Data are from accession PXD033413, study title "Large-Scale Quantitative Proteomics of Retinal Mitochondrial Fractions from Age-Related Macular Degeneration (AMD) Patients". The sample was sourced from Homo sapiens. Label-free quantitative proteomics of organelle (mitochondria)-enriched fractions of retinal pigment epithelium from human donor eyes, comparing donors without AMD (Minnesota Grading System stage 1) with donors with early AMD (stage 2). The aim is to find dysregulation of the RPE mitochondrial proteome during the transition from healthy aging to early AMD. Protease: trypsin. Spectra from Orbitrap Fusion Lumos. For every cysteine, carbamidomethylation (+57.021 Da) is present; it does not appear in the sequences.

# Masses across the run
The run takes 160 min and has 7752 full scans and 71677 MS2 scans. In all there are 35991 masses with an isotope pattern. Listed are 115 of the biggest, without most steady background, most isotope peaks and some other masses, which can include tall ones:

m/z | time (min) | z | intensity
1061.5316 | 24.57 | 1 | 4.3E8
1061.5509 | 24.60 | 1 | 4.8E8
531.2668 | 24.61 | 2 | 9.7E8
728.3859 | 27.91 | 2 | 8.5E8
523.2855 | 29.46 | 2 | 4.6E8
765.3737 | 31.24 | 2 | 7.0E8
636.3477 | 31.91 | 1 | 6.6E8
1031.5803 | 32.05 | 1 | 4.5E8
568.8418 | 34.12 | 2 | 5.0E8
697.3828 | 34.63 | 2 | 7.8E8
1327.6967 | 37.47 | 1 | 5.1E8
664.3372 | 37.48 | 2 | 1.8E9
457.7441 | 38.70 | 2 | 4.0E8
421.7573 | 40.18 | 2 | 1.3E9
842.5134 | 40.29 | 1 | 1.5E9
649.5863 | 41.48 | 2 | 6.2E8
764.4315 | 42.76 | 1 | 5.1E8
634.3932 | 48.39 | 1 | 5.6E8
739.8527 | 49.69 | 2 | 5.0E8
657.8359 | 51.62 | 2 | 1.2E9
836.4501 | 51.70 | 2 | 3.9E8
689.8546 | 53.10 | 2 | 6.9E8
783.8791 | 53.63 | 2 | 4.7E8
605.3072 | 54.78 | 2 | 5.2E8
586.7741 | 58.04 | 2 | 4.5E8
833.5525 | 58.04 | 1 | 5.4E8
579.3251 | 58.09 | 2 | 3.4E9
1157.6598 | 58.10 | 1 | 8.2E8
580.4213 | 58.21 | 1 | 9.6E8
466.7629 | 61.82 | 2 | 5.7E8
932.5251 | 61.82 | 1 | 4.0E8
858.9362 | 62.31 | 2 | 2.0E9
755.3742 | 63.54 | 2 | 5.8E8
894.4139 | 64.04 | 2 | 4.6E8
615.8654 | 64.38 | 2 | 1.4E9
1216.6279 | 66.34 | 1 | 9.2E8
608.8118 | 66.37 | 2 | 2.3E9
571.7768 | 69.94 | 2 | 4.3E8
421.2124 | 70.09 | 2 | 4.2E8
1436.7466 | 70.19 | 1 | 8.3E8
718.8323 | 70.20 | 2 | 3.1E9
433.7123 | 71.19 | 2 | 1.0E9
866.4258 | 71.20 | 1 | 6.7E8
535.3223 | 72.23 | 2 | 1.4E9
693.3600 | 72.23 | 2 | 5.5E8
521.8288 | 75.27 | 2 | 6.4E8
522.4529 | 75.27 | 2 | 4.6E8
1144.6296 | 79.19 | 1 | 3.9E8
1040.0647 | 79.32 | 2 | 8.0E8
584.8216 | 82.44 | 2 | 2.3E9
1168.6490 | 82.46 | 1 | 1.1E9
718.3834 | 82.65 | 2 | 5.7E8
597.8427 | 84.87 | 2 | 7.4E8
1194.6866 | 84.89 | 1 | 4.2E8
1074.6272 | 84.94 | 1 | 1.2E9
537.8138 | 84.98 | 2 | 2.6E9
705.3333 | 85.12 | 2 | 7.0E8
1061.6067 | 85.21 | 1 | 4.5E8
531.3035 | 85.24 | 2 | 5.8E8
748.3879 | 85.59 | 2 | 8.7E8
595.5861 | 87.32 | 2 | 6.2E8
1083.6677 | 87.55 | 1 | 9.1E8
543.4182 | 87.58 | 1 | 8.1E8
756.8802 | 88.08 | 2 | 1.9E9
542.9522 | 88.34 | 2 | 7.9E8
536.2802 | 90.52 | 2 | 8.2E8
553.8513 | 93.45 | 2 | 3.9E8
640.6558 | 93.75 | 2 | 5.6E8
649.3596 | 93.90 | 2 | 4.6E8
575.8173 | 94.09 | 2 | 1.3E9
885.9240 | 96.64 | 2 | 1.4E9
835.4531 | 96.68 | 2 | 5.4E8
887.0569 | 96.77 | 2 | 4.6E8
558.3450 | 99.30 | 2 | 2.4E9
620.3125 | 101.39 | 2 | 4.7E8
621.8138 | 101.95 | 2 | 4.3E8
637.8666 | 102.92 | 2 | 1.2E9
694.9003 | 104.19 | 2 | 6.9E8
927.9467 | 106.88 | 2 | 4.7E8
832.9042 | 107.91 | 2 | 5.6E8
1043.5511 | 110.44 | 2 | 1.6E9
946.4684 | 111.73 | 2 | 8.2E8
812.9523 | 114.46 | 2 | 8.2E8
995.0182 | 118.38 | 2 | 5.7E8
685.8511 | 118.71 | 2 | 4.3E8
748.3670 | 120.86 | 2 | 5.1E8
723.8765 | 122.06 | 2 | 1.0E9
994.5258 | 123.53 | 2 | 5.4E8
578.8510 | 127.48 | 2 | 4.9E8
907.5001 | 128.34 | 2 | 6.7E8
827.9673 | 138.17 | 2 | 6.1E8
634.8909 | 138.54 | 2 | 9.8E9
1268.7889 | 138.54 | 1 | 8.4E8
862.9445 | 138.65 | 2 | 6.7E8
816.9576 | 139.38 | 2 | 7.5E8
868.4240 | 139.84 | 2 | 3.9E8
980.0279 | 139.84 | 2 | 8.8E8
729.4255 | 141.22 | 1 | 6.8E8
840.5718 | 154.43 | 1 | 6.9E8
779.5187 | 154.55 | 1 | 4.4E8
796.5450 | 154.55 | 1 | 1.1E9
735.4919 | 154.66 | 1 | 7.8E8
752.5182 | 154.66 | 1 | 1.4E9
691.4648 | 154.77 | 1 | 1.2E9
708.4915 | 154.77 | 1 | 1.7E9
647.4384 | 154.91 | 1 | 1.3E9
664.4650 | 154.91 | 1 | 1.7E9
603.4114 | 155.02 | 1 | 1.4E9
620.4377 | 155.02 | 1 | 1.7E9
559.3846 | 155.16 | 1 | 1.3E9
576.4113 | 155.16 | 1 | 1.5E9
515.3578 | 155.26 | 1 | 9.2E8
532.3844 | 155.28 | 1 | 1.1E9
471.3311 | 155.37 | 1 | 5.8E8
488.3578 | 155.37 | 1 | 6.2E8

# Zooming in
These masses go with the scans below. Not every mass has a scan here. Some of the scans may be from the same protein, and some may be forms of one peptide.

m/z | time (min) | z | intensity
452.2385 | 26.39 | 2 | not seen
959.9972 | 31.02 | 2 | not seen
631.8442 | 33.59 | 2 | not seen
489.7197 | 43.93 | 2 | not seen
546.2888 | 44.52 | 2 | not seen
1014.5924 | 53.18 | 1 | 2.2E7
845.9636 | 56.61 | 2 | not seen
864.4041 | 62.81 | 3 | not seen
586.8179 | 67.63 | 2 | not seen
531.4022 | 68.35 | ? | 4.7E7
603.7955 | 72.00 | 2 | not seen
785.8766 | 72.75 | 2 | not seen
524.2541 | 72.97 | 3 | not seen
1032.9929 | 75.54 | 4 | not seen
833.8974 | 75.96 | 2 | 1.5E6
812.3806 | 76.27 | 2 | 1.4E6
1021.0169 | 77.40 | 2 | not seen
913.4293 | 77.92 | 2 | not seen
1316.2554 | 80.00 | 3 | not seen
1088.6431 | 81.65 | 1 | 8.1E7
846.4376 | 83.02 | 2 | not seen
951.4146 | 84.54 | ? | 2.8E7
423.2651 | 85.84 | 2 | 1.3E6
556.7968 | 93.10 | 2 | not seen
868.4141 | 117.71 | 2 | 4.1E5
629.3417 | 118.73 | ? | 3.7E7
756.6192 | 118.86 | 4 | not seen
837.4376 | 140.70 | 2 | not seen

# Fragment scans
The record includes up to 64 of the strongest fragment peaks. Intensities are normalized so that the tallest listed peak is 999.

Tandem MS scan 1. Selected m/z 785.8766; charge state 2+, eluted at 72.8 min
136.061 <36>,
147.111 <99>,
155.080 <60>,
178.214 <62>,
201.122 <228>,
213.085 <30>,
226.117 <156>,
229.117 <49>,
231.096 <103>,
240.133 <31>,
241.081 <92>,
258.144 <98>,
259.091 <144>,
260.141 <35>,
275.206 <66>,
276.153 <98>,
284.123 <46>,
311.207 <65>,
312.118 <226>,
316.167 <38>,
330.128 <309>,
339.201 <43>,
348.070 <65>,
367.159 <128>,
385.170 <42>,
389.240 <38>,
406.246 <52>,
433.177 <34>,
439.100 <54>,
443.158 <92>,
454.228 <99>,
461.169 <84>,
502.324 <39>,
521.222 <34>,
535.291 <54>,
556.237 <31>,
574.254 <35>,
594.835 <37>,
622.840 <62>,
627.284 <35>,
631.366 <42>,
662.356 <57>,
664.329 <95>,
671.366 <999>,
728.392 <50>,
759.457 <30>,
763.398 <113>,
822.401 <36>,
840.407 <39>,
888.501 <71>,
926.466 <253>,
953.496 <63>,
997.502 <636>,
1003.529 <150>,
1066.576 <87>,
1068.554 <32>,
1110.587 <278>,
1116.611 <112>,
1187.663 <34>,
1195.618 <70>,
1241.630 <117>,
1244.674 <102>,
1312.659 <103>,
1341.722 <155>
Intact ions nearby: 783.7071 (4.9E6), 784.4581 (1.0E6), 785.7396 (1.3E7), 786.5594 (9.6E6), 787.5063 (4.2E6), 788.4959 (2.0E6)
Fragment matches:
147.11 → y(1)
231.10 → a(2)
241.08 → b(2)-H2O
259.09 → b(2)
260.14 → int(MK)
275.21 → y(2)
312.12 → b(3)-H2O
316.17 → int(AMI)
330.13 → b(3)
406.25 → y(3)
433.18 → a(4)
443.16 → b(4)-H2O
461.17 → b(4)
521.22 → int(YVEE)
535.29 → y(4)
556.24 → b(5)-H2O
574.25 → b(5)
627.28 → b(6)-H2O
664.33 → y(5)
763.40 → y(6)
926.47 → y(7)
997.50 → y(8)
1110.59 → y(9)
1241.63 → y(10)
1312.66 → y(11)
Candidate peptides:
1) EEAMIAYVEEMKK [0.99]
Protein: Acyl-CoA-binding domain-containing protein 5 (ACBD5, Q5T8D3)
Likely co-fragmented peptide: DLPGALDEKELIEK/2 at m/z 785.42, with b(2) 229.12, y(2) 276.15, y(3) 389.24, b(5) 454.23, y(4) 502.32, y(5) 631.37, y(6) 759.46, y(7) 888.50, y(8) 1003.53, y(9) 1116.61, y(11) 1244.67, y(12) 1341.72

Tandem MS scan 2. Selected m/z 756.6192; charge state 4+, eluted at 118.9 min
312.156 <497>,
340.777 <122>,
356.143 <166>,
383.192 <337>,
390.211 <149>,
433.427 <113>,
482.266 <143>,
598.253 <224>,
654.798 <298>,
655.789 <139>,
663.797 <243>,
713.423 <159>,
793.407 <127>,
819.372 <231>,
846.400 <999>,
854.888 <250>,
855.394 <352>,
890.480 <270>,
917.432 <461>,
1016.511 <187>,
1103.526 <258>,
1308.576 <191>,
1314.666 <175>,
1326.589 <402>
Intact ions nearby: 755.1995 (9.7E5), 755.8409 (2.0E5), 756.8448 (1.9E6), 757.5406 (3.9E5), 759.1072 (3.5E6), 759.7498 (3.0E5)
Fragment matches:
312.16 → int(PVD)
356.14 → int(PEE)
383.19 → int(PVDA)
390.21 → y(3)
598.25 → b(11)-H2O(2+)
654.80 → b(12)-H2O(2+)
663.80 → b(12)(2+)
819.37 → b(15)(2+)
846.40 → y(7)
854.89 → b(16)(2+)
855.39 → b(16)(2+) 13C
917.43 → y(8)
1016.51 → y(9)
1103.53 → y(10)
1308.58 → b(12)-H2O
1326.59 → b(12)
Candidate peptides:
1) ESGGHHYVNMTLPVDAVISVAPEETWGK [0.90]
Protein: Ufm1-specific protease 2 (UFSP2, Q9NUQ7)

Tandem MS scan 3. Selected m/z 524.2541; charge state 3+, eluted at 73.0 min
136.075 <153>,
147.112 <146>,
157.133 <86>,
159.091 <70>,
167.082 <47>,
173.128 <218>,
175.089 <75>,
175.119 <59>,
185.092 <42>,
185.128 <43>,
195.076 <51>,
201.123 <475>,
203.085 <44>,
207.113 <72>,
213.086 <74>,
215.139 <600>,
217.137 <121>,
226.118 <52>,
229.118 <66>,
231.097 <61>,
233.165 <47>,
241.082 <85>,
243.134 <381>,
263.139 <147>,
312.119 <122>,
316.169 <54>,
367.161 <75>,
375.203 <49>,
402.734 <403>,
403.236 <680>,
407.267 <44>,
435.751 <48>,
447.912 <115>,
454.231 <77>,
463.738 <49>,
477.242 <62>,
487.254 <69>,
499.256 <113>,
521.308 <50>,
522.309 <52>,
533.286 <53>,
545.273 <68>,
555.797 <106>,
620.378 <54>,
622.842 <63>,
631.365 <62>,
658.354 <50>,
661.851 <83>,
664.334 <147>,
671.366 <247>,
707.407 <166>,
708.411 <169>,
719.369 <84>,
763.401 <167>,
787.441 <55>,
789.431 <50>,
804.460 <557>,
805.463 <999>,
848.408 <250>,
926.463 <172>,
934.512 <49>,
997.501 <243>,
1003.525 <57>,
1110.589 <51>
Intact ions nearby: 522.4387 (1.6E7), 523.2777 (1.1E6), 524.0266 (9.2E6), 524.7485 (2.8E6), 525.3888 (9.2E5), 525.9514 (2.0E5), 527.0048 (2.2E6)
Same neutral mass as scan 1, at another charge and at about the same time. Recurring here: that scan's y(1), y(5), y(6), y(7), y(8) and y(9).
Fragment matches:
136.08 → immonium Y
147.11 → y(1)
231.10 → a(2)
241.08 → b(2)-H2O
312.12 → b(3)-H2O
463.74 → y(7)(2+)
499.26 → y(8)(2+)
555.80 → y(9)(2+)
664.33 → y(5)
763.40 → y(6)
926.46 → y(7)
997.50 → y(8)
1110.59 → y(9)
Candidate peptides:
1) EEAMIAYVEEMKK [0.99]
Protein: Acyl-CoA-binding domain-containing protein 5 (ACBD5, Q5T8D3)
Likely co-fragmented peptide: IEPSVNFLK/2 at m/z 523.80, with b(2) 243.13, y(3) 407.27, y(4) 521.31, y(5) 620.38, y(6) 707.41, y(7) 804.46

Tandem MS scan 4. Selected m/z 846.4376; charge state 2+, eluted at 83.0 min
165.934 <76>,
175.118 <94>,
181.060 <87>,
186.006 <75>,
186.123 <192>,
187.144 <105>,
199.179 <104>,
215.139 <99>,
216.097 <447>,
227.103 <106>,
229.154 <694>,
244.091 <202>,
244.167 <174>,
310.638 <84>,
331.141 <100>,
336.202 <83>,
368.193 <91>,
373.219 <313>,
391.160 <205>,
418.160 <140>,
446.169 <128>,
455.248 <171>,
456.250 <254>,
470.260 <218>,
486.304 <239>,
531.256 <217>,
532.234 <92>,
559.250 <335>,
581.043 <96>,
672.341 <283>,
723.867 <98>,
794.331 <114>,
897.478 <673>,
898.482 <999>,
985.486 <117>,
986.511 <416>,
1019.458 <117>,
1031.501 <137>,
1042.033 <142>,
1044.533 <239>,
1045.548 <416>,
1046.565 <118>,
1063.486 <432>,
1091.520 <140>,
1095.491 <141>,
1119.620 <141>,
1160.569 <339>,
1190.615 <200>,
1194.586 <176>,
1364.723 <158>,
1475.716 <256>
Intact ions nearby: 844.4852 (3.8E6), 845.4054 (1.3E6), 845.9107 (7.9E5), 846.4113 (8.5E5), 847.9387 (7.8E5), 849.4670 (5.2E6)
Fragment matches: none
Candidate peptides: no reliable match

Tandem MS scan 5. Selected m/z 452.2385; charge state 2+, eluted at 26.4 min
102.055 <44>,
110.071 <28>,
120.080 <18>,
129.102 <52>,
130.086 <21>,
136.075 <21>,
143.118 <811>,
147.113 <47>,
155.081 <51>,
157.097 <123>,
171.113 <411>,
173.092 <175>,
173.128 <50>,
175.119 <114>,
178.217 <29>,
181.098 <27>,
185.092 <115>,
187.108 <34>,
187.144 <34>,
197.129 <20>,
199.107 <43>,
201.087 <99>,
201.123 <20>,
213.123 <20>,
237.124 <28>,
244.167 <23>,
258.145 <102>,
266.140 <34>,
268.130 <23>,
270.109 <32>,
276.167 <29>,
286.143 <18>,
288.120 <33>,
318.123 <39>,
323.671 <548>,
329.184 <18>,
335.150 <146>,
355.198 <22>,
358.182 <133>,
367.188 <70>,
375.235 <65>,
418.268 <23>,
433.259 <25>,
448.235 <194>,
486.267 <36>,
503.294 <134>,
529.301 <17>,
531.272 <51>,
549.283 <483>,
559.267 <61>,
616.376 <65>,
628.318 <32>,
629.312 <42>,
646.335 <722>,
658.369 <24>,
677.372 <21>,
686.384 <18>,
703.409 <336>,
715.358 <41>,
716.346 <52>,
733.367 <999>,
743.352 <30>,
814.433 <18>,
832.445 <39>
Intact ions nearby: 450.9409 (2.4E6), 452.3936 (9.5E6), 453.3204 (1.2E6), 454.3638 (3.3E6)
Fragment matches:
143.12 → a(2)
157.10 → int(SP-CO)
171.11 → b(2)
175.12 → y(1)
181.10 → int(PT-H2O)
185.09 → int(SP)
187.11 → int(VS)
199.11 → int(PT)
258.15 → b(3)
266.14 → y(4)-H2O(2+)
268.13 → int(SPT-H2O)
286.14 → int(SPT)
318.12 → y(2)-NH3
323.67 → y(5)(2+)
335.15 → y(2)
355.20 → b(4)
358.18 → y(6)-H2O(2+)
367.19 → y(6)(2+)
448.24 → y(3)
531.27 → y(4)-H2O
549.28 → y(4)
628.32 → y(5)-H2O
629.31 → y(5)-NH3
646.34 → y(5)
715.36 → y(6)-H2O
716.35 → y(6)-NH3
733.37 → y(6)
Candidate peptides:
1) AVSPTICR [0.99]
Protein: NADH dehydrogenase [ubiquinone] flavoprotein 1, mitochondrial (NDUFV1, P49821)

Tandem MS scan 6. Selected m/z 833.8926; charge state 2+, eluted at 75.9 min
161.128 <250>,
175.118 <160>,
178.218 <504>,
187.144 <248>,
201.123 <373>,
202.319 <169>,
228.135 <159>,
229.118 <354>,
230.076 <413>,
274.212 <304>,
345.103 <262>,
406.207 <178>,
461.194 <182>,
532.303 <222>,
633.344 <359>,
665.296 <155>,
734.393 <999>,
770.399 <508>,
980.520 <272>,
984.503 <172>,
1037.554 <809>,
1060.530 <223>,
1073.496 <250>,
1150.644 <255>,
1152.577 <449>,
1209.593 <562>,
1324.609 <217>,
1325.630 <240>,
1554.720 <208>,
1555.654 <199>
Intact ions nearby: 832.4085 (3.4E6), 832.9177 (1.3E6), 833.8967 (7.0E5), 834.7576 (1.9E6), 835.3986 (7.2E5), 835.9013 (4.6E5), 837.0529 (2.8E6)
Fragment matches: none
Candidate peptides: unassigned

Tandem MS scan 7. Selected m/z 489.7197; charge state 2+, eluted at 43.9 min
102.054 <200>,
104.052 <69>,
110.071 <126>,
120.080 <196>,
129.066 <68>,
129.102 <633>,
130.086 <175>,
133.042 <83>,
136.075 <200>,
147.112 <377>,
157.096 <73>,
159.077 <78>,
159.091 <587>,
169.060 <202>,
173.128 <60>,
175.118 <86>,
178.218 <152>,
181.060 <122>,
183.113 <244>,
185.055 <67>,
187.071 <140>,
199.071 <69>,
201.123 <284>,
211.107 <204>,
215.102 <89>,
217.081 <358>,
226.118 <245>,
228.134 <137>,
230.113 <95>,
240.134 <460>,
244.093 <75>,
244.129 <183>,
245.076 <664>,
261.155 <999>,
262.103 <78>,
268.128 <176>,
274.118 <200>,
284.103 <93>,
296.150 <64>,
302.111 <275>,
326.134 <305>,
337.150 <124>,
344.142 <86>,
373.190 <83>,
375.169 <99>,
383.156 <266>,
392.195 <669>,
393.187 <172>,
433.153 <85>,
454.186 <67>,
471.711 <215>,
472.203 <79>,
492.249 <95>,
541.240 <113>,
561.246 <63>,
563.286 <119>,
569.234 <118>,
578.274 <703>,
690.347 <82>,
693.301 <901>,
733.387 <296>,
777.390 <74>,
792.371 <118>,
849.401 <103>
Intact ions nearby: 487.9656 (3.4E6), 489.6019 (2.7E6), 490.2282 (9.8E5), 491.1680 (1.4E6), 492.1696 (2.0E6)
Fragment matches:
102.05 → a(1)
104.05 → immonium M
129.10 → y(1)-H2O
130.09 → y(1)-NH3
147.11 → y(1)
157.10 → int(GV)
159.08 → a(2)
159.09 → immonium W
169.06 → b(2)-H2O
187.07 → b(2)
215.10 → int(VD)
244.13 → y(2)-NH3
261.16 → y(2)
268.13 → b(3)-H2O
274.12 → int(DW-CO)
302.11 → int(DW)
375.17 → y(3)-NH3
383.16 → b(4)-H2O
392.20 → y(3)
433.15 → int(DWM)
561.25 → y(4)-NH3
569.23 → b(5)-H2O
578.27 → y(4)
693.30 → y(5)
792.37 → y(6)
Candidate peptides:
1) EGVDWMNK [0.99]
Protein: NADH dehydrogenase [ubiquinone] flavoprotein 1, mitochondrial (NDUFV1, P49821)

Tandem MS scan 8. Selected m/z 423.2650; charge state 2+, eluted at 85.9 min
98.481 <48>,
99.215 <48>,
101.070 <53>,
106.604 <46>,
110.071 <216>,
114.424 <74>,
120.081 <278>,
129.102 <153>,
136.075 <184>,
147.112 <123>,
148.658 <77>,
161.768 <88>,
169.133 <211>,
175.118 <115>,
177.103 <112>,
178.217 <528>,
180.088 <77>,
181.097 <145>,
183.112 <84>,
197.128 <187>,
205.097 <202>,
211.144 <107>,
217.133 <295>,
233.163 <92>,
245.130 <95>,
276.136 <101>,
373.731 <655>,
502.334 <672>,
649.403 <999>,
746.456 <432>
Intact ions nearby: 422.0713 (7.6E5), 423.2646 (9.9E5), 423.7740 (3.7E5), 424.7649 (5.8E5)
Fragment matches:
120.08 → immonium F
129.10 → y(1)-H2O
147.11 → y(1)
169.13 → a(2)
197.13 → b(2)
217.13 → int(PF-CO)
245.13 → int(PF)
373.73 → y(6)(2+)
502.33 → y(4)
649.40 → y(5)
746.46 → y(6)
Candidate peptides:
1) VPFLKNK [0.95]
Protein: Fanconi anemia group D2 protein (FANCD2, Q9BXW9)

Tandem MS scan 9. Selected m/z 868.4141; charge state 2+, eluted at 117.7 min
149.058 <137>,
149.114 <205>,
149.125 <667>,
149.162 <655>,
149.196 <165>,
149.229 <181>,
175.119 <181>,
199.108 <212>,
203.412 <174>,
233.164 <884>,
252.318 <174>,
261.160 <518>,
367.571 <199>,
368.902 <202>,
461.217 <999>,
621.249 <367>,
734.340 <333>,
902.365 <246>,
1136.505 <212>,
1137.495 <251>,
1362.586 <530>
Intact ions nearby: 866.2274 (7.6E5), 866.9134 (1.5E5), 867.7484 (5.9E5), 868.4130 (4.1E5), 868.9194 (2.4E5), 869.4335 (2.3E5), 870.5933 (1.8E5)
Fragment matches:
233.16 → a(2)
261.16 → b(2)
461.22 → y(4)
621.25 → y(5)
734.34 → y(6)
1136.51 → y(9)
1362.59 → y(11)
Candidate peptides:
1) FLLPECELLCPGCK [0.90]
Protein: WD repeat-containing protein 19 (WDR19, Q8NEZ3)

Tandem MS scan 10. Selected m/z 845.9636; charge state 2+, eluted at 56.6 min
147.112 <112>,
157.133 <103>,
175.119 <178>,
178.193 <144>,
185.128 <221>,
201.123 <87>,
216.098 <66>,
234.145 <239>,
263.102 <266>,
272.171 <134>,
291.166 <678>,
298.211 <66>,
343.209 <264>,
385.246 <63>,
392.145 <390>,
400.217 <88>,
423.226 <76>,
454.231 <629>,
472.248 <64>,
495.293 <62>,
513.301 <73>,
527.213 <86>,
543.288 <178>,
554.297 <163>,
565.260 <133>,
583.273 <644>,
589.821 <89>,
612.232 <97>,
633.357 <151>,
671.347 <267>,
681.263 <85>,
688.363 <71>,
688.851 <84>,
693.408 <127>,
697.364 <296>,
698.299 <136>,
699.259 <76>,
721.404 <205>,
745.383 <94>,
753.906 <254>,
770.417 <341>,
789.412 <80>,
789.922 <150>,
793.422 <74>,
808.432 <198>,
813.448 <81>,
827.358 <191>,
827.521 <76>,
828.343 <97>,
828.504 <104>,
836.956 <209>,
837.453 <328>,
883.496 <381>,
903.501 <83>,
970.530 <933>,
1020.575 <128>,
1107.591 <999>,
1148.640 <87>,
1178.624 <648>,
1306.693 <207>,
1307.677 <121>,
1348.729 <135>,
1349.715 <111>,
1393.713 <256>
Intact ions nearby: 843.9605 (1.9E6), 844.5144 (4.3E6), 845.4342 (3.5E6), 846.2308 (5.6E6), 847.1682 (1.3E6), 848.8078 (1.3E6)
Fragment matches:
157.13 → a(2)
175.12 → y(1)
185.13 → b(2)
201.12 → int(LS)
216.10 → int(SQ)
272.17 → y(2)
298.21 → b(3)
343.21 → y(3)
385.25 → b(4)
400.22 → int(ALSQ)
472.25 → y(4)
495.29 → b(5)-H2O
513.30 → b(5)
543.29 → y(5)
554.30 → y(10)(2+)
589.82 → y(11)(2+)
671.35 → y(6)
688.36 → y(13)-H2O(2+)
688.85 → y(13)-NH3(2+)
693.41 → a(7)
697.36 → y(13)(2+)
721.40 → b(7)
745.38 → y(14)-NH3(2+)
753.91 → y(14)(2+)
770.42 → y(7)
789.41 → y(15)(2+)
808.43 → b(8)
836.96 → precursor-H2O(2+)
837.45 → precursor-NH3(2+)
883.50 → y(8)
903.50 → b(9)-H2O
970.53 → y(9)
1020.58 → b(10)
1107.59 → y(10)
1148.64 → b(11)
1178.62 → y(11)
1306.69 → y(12)
1348.73 → b(13)
1393.71 → y(13)
Candidate peptides:
1) LALSQAHSLVQAEAPR [0.99]
Protein: Mitochondrial import inner membrane translocase subunit Tim29 (TIMM29, Q9BSF4)

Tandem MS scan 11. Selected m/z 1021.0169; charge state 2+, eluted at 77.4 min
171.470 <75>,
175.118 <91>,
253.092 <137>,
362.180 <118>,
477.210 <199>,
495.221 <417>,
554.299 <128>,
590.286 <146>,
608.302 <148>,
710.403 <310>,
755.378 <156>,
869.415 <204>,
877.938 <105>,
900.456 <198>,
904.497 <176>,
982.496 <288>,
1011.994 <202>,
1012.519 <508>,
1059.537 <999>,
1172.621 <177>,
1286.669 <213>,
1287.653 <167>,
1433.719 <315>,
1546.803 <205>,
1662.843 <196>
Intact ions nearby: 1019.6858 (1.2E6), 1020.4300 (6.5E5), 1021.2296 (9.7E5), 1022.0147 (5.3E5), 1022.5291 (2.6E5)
Fragment matches:
253.09 → int(HD)
362.18 → b(3)-H2O
477.21 → b(4)-H2O
495.22 → b(4)
554.30 → y(4)
590.29 → b(5)-H2O
608.30 → b(5)
710.40 → y(5)
755.38 → b(6)
869.42 → b(7)
982.50 → b(8)
1011.99 → precursor-H2O(2+)
1012.52 → precursor-NH3(2+)
1059.54 → y(8)
1172.62 → y(9)
1286.67 → y(10)
1433.72 → y(11)
1546.80 → y(12)
Candidate peptides:
1) ELHDLFNLPHDRPYFK [0.90]
Protein: Ufm1-specific protease 2 (UFSP2, Q9NUQ7)

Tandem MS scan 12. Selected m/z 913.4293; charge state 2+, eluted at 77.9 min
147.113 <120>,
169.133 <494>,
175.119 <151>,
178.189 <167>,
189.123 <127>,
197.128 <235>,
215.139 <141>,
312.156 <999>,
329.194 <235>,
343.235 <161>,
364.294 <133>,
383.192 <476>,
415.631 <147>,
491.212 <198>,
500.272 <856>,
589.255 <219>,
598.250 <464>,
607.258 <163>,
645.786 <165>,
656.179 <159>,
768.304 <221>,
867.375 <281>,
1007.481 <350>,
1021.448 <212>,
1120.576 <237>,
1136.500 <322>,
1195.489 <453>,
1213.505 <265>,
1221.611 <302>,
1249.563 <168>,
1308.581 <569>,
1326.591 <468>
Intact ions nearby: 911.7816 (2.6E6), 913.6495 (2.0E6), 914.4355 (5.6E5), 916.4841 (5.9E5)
Fragment matches:
169.13 → int(PV-CO)
189.12 → y(2)
197.13 → int(PV)
215.14 → int(TL)
312.16 → int(PVD)
383.19 → int(PVDA)
491.21 → b(9)(2+)
500.27 → y(5)
598.25 → b(11)-H2O(2+)
607.26 → b(11)(2+)
768.30 → b(7)
867.38 → b(8)
1195.49 → b(11)-H2O
1213.51 → b(11)
1221.61 → y(11)
1308.58 → b(12)-H2O
1326.59 → b(12)
Candidate peptides:
1) ESGGHHYVNMTLPVDAV [0.90]
Protein: Ufm1-specific protease 2 (UFSP2, Q9NUQ7)

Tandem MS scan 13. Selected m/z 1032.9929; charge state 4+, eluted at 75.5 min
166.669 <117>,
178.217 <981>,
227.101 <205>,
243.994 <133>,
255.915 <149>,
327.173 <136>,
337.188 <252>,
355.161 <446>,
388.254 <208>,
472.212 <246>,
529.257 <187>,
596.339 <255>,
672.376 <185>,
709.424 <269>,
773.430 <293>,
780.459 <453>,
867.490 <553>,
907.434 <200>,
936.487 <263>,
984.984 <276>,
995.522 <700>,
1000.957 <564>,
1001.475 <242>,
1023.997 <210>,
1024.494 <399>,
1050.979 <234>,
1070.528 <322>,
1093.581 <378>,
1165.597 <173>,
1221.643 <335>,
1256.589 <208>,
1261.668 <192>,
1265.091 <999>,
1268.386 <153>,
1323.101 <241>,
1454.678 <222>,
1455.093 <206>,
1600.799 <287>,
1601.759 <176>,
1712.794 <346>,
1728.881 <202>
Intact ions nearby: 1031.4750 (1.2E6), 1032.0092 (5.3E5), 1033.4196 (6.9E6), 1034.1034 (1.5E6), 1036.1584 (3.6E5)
Fragment matches:
227.10 → int(PE)
355.16 → int(PEQ)
388.25 → y(4)
529.26 → int(PSSSAV)
596.34 → b(6)
672.38 → y(6)
709.42 → b(7)
773.43 → y(7)
780.46 → b(8)
867.49 → b(9)
936.49 → y(8)
1000.96 → y(19)(2+)
1093.58 → b(11)
1165.60 → y(10)
1221.64 → b(12)
1256.59 → y(25)-NH3(2+)
1265.09 → y(25)(2+)
1454.68 → y(28)(2+)
1600.80 → b(15)
Candidate peptides:
1) KAAPEVLASPEQYTDPSSSAVSTTGSGDTEQTYTFHGALK [0.90]
Protein: Transmembrane protein 72 (TMEM72, A0PK05)

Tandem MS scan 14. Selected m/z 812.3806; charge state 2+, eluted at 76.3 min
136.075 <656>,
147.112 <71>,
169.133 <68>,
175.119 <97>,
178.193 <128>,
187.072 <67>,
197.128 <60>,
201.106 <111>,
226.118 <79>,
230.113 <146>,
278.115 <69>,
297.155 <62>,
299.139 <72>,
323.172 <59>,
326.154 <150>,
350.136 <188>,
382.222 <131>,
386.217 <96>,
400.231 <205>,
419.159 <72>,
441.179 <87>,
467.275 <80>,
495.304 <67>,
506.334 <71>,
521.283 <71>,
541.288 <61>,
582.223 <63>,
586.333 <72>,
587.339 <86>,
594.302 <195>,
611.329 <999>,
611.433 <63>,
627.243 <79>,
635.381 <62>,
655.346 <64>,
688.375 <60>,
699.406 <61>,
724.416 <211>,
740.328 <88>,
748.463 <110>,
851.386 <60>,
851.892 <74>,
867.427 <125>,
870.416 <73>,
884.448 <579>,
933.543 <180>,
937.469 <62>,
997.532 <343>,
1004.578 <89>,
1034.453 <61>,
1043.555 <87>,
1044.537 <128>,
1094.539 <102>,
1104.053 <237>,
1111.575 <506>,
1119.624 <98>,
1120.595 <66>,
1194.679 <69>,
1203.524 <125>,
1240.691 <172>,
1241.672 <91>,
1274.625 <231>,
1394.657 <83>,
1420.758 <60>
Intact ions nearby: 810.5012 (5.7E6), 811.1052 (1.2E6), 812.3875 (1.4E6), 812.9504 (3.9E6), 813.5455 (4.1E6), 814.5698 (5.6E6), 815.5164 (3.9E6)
Fragment matches:
136.08 → immonium Y
187.07 → b(2)
226.12 → int(PQ)
230.11 → y(2)
278.12 → int(YN)
350.14 → b(3)
382.22 → int(PQR)
386.22 → y(3)
441.18 → int(YYN)
495.30 → int(LPQR)
594.30 → y(5)-NH3
611.33 → y(5)
627.24 → b(5)
724.42 → y(6)
740.33 → b(6)
884.45 → y(7)
997.53 → y(8)
1094.54 → y(9)-NH3
1111.58 → y(9)
1394.66 → b(11)
Candidate peptides:
1) DAYYNLCLPQRPN [0.99]
Protein: Ufm1-specific protease 2 (UFSP2, Q9NUQ7)

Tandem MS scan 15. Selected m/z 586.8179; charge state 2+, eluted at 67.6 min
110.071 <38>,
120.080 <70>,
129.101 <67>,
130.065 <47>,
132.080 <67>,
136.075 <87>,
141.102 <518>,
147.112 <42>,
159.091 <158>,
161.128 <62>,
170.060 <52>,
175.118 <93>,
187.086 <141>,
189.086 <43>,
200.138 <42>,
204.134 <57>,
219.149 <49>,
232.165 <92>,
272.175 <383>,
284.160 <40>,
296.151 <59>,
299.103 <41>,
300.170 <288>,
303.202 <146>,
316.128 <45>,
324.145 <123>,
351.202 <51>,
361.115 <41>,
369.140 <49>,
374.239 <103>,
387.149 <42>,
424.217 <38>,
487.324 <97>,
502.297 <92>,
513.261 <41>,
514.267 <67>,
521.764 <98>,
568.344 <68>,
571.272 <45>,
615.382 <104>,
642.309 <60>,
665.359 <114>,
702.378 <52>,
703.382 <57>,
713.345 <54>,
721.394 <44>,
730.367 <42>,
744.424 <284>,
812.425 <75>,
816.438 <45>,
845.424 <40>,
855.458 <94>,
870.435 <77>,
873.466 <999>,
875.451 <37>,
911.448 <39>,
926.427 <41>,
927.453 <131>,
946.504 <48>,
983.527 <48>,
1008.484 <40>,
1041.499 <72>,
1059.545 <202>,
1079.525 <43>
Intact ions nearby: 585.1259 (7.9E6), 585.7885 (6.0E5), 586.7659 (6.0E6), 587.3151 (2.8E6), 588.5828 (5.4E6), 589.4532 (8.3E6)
Fragment matches:
129.10 → y(1)-H2O
147.11 → y(1)
159.09 → immonium W
272.18 → a(2)
300.17 → b(2)
316.13 → int(WE)
369.14 → int(EEQ-H2O)
387.15 → int(EEQ)
487.32 → y(4)
521.76 → y(8)-NH3(2+)
615.38 → y(5)
744.42 → y(6)
855.46 → y(7)-H2O
873.47 → y(7)
1059.55 → y(8)
Candidate peptides:
1) LWEEQVLQK [0.98]
Protein: Mitochondrial import inner membrane translocase subunit Tim29 (TIMM29, Q9BSF4)

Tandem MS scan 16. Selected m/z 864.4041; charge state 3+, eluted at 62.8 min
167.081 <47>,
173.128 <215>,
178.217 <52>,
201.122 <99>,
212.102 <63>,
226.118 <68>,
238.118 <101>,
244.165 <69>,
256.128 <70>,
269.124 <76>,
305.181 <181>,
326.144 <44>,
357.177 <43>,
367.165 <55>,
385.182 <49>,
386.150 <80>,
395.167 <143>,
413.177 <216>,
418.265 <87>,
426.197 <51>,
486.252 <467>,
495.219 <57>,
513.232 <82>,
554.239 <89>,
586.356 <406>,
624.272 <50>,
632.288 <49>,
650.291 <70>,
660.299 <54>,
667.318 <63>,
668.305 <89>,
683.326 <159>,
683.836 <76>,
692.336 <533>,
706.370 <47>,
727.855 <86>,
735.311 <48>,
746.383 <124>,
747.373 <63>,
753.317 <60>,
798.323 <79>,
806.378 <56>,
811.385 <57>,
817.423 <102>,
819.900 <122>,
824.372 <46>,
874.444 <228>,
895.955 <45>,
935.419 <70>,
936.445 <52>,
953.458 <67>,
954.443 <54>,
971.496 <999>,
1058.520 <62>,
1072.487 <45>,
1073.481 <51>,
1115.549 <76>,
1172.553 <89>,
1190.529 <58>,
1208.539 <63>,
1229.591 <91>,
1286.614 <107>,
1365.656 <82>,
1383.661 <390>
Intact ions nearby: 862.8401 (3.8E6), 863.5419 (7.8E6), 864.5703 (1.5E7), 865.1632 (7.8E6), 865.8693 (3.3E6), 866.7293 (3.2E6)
Fragment matches:
173.13 → a(2)
201.12 → b(2)
212.10 → int(PGG)
226.12 → int(APG)
238.12 → int(PSA-H2O)
256.13 → int(PSA)
269.12 → int(PGGG)
305.18 → y(3)
326.14 → int(PGGGG)
357.18 → b(4)-H2O
386.15 → int(PGAC)
413.18 → int(PGGGGS)
418.27 → y(4)
486.25 → y(10)(2+)
554.24 → int(PGACPA)
586.36 → y(6)
683.33 → y(16)-H2O(2+)
692.34 → y(16)(2+)
727.86 → y(17)(2+)
746.38 → y(7)
811.39 → y(19)-NH3(2+)
817.42 → y(8)
819.90 → y(19)(2+)
824.37 → b(9)
874.44 → y(9)
971.50 → y(10)
1058.52 → y(11)
1115.55 → y(12)
1190.53 → b(13)-H2O
1208.54 → b(13)
1229.59 → y(14)
1286.61 → y(15)
1365.66 → y(16)-H2O
1383.66 → y(16)
Candidate peptides:
1) SISSSSFGAEPSAPGGGGSPGACPALGTK [0.99]
Protein: Reticulon-3 (RTN3, O95197)

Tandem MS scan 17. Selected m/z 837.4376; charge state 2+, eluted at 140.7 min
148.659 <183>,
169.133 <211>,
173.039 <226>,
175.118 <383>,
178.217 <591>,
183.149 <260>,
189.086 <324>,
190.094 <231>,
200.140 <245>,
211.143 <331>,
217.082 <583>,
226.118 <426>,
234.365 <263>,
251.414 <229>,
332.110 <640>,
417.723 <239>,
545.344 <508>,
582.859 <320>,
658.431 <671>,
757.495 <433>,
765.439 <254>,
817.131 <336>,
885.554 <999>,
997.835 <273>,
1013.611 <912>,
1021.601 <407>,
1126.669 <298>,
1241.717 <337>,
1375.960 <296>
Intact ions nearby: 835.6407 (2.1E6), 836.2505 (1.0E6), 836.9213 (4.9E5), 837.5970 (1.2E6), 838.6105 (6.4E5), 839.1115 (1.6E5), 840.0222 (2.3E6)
Fragment matches:
175.12 → y(1)
189.09 → a(2)
217.08 → b(2)
332.11 → int(SED)
545.34 → y(5)
658.43 → y(6)
757.50 → y(7)
885.55 → y(8)
1013.61 → y(9)
1241.72 → y(11)
Candidate peptides:
1) SESEDLQQVIASVLR [0.99]
Protein: Adenomatous polyposis coli protein (APC, P25054)

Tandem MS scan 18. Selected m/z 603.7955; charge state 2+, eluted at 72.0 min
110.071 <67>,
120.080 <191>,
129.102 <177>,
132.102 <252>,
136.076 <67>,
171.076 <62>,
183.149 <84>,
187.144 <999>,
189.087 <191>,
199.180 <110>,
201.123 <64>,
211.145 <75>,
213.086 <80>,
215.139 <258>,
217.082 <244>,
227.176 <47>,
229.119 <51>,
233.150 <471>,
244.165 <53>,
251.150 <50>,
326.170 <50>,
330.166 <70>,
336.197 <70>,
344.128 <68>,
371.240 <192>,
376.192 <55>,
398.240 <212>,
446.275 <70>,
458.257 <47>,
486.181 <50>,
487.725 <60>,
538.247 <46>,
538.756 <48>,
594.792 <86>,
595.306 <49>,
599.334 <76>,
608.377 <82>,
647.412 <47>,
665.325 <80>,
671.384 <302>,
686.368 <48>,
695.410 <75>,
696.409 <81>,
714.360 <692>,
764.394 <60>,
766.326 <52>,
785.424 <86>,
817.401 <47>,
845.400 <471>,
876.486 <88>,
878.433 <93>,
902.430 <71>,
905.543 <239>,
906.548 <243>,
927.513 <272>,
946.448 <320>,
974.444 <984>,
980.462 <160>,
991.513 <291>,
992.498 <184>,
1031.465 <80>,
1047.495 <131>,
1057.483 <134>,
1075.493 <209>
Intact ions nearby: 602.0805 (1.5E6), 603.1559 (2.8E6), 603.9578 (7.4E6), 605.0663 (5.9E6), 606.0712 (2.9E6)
Fragment matches:
132.10 → y(1)
187.14 → a(2)
215.14 → b(2)
233.15 → y(2)
344.13 → int(PMD)
371.24 → b(3)
487.73 → b(8)(2+)
538.25 → b(9)(2+)
594.79 → precursor-H2O(2+)
599.33 → b(5)
686.37 → a(6)
714.36 → b(6)
817.40 → a(7)
845.40 → b(7)
946.45 → a(8)
974.44 → b(8)
1047.50 → a(9)
1057.48 → b(9)-H2O
1075.49 → b(9)
Candidate peptides:
1) TIRPMDMETI [0.99]
Protein: Pyruvate dehydrogenase E1 component subunit beta, mitochondrial (PDHB, P11177)

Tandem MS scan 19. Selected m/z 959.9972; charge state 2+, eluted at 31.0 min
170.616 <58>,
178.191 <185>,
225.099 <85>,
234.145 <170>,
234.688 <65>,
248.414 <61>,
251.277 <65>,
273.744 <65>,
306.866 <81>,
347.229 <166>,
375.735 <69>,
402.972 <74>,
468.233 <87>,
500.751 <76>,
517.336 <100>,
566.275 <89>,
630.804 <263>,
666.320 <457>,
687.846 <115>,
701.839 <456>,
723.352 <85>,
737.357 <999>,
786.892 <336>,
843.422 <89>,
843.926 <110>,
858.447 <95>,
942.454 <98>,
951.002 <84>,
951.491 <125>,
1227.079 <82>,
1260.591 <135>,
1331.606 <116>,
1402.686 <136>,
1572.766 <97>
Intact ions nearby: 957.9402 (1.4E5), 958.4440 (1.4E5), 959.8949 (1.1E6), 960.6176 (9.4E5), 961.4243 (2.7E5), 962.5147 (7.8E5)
Fragment matches:
225.10 → b(2)
234.15 → y(2)
347.23 → y(3)
468.23 → b(4)
517.34 → y(5)
566.28 → b(10)(2+)
630.80 → b(11)(2+)
666.32 → b(12)(2+)
701.84 → b(13)(2+)
737.36 → b(14)(2+)
786.89 → b(15)(2+)
843.42 → b(16)(2+)
843.93 → b(16)(2+) 13C
858.45 → b(8)
951.00 → precursor-H2O(2+)
951.49 → precursor-NH3(2+)
1260.59 → b(11)
1402.69 → b(13)
1572.77 → b(15)
Candidate peptides:
1) SHSRPVGHCLEAAAVLSK [0.99]
Protein: Pyruvate dehydrogenase E1 component subunit beta, mitochondrial (PDHB, P11177)

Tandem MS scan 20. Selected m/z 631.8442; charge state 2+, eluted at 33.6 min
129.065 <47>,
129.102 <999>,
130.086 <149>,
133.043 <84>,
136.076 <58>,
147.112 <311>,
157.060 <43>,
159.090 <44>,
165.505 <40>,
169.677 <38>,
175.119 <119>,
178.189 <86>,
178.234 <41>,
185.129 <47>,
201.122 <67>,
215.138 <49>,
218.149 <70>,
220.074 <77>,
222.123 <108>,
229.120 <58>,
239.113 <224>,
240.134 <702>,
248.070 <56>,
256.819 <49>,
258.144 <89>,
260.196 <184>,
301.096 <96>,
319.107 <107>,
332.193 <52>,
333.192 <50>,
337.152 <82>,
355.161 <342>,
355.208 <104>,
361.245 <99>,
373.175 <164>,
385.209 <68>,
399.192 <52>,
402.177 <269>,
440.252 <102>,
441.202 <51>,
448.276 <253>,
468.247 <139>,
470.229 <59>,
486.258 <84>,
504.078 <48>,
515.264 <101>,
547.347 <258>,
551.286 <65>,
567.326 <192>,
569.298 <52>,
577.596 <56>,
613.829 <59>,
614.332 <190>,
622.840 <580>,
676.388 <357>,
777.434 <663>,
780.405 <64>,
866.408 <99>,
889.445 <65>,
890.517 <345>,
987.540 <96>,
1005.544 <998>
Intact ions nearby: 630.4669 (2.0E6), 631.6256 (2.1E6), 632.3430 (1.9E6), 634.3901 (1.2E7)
Fragment matches:
129.10 → y(1)-H2O
130.09 → y(1)-NH3
147.11 → y(1)
201.12 → int(DL-CO)
215.14 → int(LT)
229.12 → int(DL)
240.13 → b(2)-H2O
258.14 → b(2)
260.20 → y(2)
355.16 → b(3)-H2O
361.25 → y(3)
373.18 → b(3)
448.28 → y(4)
468.25 → b(4)-H2O
486.26 → b(4)
547.35 → y(5)
567.33 → y(10)(2+)
569.30 → b(5)-H2O
622.84 → precursor-H2O(2+)
676.39 → y(6)
777.43 → y(7)
890.52 → y(8)
987.54 → y(9)-H2O
1005.54 → y(9)
Candidate peptides:
1) EKDLTEVSTLK [0.99]
Protein: DCC-interacting protein 13-beta (APPL2, Q8NEU8)

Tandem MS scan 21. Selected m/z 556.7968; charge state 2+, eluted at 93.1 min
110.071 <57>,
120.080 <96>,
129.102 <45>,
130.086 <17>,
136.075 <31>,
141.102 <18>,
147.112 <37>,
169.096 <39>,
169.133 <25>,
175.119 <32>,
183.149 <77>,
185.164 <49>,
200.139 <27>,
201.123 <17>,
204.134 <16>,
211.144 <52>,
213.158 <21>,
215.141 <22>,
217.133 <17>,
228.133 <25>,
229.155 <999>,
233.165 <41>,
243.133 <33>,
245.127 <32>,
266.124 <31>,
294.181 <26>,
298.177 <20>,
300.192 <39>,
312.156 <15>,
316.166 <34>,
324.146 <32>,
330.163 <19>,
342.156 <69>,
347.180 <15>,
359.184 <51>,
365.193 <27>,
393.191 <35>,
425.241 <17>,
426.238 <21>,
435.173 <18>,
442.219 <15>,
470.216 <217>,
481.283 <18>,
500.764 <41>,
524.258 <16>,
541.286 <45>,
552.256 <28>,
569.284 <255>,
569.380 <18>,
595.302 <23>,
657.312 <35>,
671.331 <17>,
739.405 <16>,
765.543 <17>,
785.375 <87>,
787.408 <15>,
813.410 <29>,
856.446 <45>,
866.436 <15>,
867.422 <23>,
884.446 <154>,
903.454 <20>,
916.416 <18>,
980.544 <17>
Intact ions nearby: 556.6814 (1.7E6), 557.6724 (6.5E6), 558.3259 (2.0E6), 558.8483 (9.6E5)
Fragment matches:
110.07 → immonium H
120.08 → immonium F
141.10 → int(AP-CO)
169.10 → int(AP)
200.14 → int(QV-CO)
211.14 → y(2)-H2O
217.13 → int(PF-CO)
228.13 → int(QV)
229.16 → y(2)
245.13 → int(PF)
266.12 → int(HQ)
300.19 → y(3)
316.17 → int(PFA)
324.15 → b(3)-H2O
342.16 → b(3)
365.19 → int(HQV)
442.22 → a(4)
470.22 → b(4)
541.29 → a(5)
552.26 → b(5)-NH3
569.28 → b(5)
813.41 → b(7)
856.45 → a(8)
866.44 → b(8)-H2O
867.42 → b(8)-NH3
884.45 → b(8)
Candidate peptides:
1) GFHQVPFAPI [0.99]
Protein: Glutamine--tRNA ligase (QARS1, P47897)

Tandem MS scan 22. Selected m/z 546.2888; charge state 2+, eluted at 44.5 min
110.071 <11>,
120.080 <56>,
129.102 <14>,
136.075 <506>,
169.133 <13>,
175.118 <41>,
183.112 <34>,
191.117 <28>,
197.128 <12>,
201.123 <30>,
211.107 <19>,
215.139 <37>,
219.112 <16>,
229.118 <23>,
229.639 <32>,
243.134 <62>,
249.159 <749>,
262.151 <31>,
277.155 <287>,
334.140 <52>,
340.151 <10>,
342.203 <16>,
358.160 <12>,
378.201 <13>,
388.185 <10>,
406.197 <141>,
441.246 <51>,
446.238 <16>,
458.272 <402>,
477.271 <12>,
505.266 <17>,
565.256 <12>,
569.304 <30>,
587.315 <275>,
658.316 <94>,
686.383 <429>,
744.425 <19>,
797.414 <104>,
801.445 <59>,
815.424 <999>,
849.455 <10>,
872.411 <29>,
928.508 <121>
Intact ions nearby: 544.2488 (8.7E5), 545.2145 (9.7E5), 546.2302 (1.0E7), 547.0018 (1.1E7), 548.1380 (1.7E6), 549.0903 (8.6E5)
Fragment matches:
136.08 → immonium Y
169.13 → int(PV-CO)
175.12 → y(1)
197.13 → int(PV)
201.12 → int(EV-CO)
211.11 → int(EV-H2O)
215.14 → int(LE-CO)
229.12 → int(EV)
229.64 → y(4)(2+)
243.13 → int(LE)
249.16 → a(2)
262.15 → y(2)
277.16 → b(2)
340.15 → int(EVE-H2O)
342.20 → int(LEV)
358.16 → int(EVE)
378.20 → a(3)
388.19 → b(3)-H2O
406.20 → b(3)
441.25 → y(4)-NH3
458.27 → y(4)
477.27 → a(4)
505.27 → b(4)
569.30 → y(5)-H2O
587.32 → y(5)
686.38 → y(6)
797.41 → y(7)-H2O
815.42 → y(7)
928.51 → y(8)
Candidate peptides:
1) YLEVEPVSR [0.99]
Protein: Ergosterol biosynthetic protein 28 homolog (ERG28, Q9UKR5)
Likely co-fragmented peptide: AFDVPDAEAR/2 at m/z 545.76, with b(2) 219.11, b(3) 334.14, y(4) 446.24, y(6) 658.32, y(8) 872.41

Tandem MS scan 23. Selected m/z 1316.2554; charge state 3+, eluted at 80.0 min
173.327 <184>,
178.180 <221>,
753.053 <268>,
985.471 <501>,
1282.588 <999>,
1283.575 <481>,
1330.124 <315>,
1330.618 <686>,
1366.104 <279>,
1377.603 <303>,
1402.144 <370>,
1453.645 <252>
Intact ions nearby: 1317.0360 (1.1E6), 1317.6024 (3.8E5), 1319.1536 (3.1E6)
Fragment matches:
985.47 → y(8)
1282.59 → y(11)
1283.58 → b(26)(2+)
1330.12 → y(25)(2+)
1330.62 → y(25)(2+) 13C
Candidate peptides:
1) LEAEGEAMEDAAAPGDDRGGTQEPAPVPAEPFDNTTYK [0.60]
Protein: Isoform 2 of NADH dehydrogenase [ubiquinone] flavoprotein 3, mitochondrial (NDUFV3, P56181-2), if the peptide is right

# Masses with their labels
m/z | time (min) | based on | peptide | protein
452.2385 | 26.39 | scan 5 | AVSPTICR | NDUFV1
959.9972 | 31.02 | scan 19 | SHSRPVGHCLEAAAVLSK | PDHB
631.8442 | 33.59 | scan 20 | EKDLTEVSTLK | APPL2
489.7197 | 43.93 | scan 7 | EGVDWMNK | NDUFV1
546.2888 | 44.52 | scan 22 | YLEVEPVSR | ERG28
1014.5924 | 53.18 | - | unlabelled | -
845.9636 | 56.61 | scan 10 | LALSQAHSLVQAEAPR | TIMM29
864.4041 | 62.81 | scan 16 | SISSSSFGAEPSAPGGGGSPGACPALGTK | RTN3
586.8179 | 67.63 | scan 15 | LWEEQVLQK | TIMM29
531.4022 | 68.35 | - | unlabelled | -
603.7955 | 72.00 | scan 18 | TIRPMDMETI | PDHB
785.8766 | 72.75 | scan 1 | EEAMIAYVEEMKK | ACBD5
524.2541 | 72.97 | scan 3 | EEAMIAYVEEMKK | ACBD5
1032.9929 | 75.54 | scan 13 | KAAPEVLASPEQYTDPSSSAVSTTGSGDTEQTYTFHGALK | TMEM72
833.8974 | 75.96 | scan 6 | unlabelled | -
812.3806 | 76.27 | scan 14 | DAYYNLCLPQRPN | UFSP2
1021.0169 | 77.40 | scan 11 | ELHDLFNLPHDRPYFK | UFSP2
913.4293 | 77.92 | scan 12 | ESGGHHYVNMTLPVDAV | UFSP2
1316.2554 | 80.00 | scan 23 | LEAEGEAMEDAAAPGDDRGGTQEPAPVPAEPFDNTTYK (uncertain) | NDUFV3, if the peptide is right
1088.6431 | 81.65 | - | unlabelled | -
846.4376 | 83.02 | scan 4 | unlabelled | -
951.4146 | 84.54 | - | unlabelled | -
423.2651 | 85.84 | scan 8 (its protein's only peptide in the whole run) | VPFLKNK | FANCD2 (rests on one peptide)
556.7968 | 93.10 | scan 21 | GFHQVPFAPI | QARS1
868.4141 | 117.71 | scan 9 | FLLPECELLCPGCK | WDR19
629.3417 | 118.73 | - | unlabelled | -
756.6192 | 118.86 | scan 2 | ESGGHHYVNMTLPVDAVISVAPEETWGK | UFSP2
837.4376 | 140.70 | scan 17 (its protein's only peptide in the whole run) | SESEDLQQVIASVLR | APC (rests on one peptide)

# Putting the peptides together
- Scans 2, 11, 12 and 14: 4 peptides of Ufm1-specific protease 2 (UFSP2, Q9NUQ7). These scans cover residues 137-164, 229-244 and 455-467 of its 469 residues.
- Scans 5 and 7: 2 peptides of NADH dehydrogenase [ubiquinone] flavoprotein 1, mitochondrial (NDUFV1, P49821). These scans cover residues 249-256 and 387-394 of its 464 residues.
- Scans 10 and 15: 2 peptides of Mitochondrial import inner membrane translocase subunit Tim29 (TIMM29, Q9BSF4). These scans cover residues 231-239 and 245-260 of its 260 residues.
- Scans 18 and 19: 2 peptides of Pyruvate dehydrogenase E1 component subunit beta, mitochondrial (PDHB, P11177). These scans cover residues 241-258 and 270-279 of its 359 residues.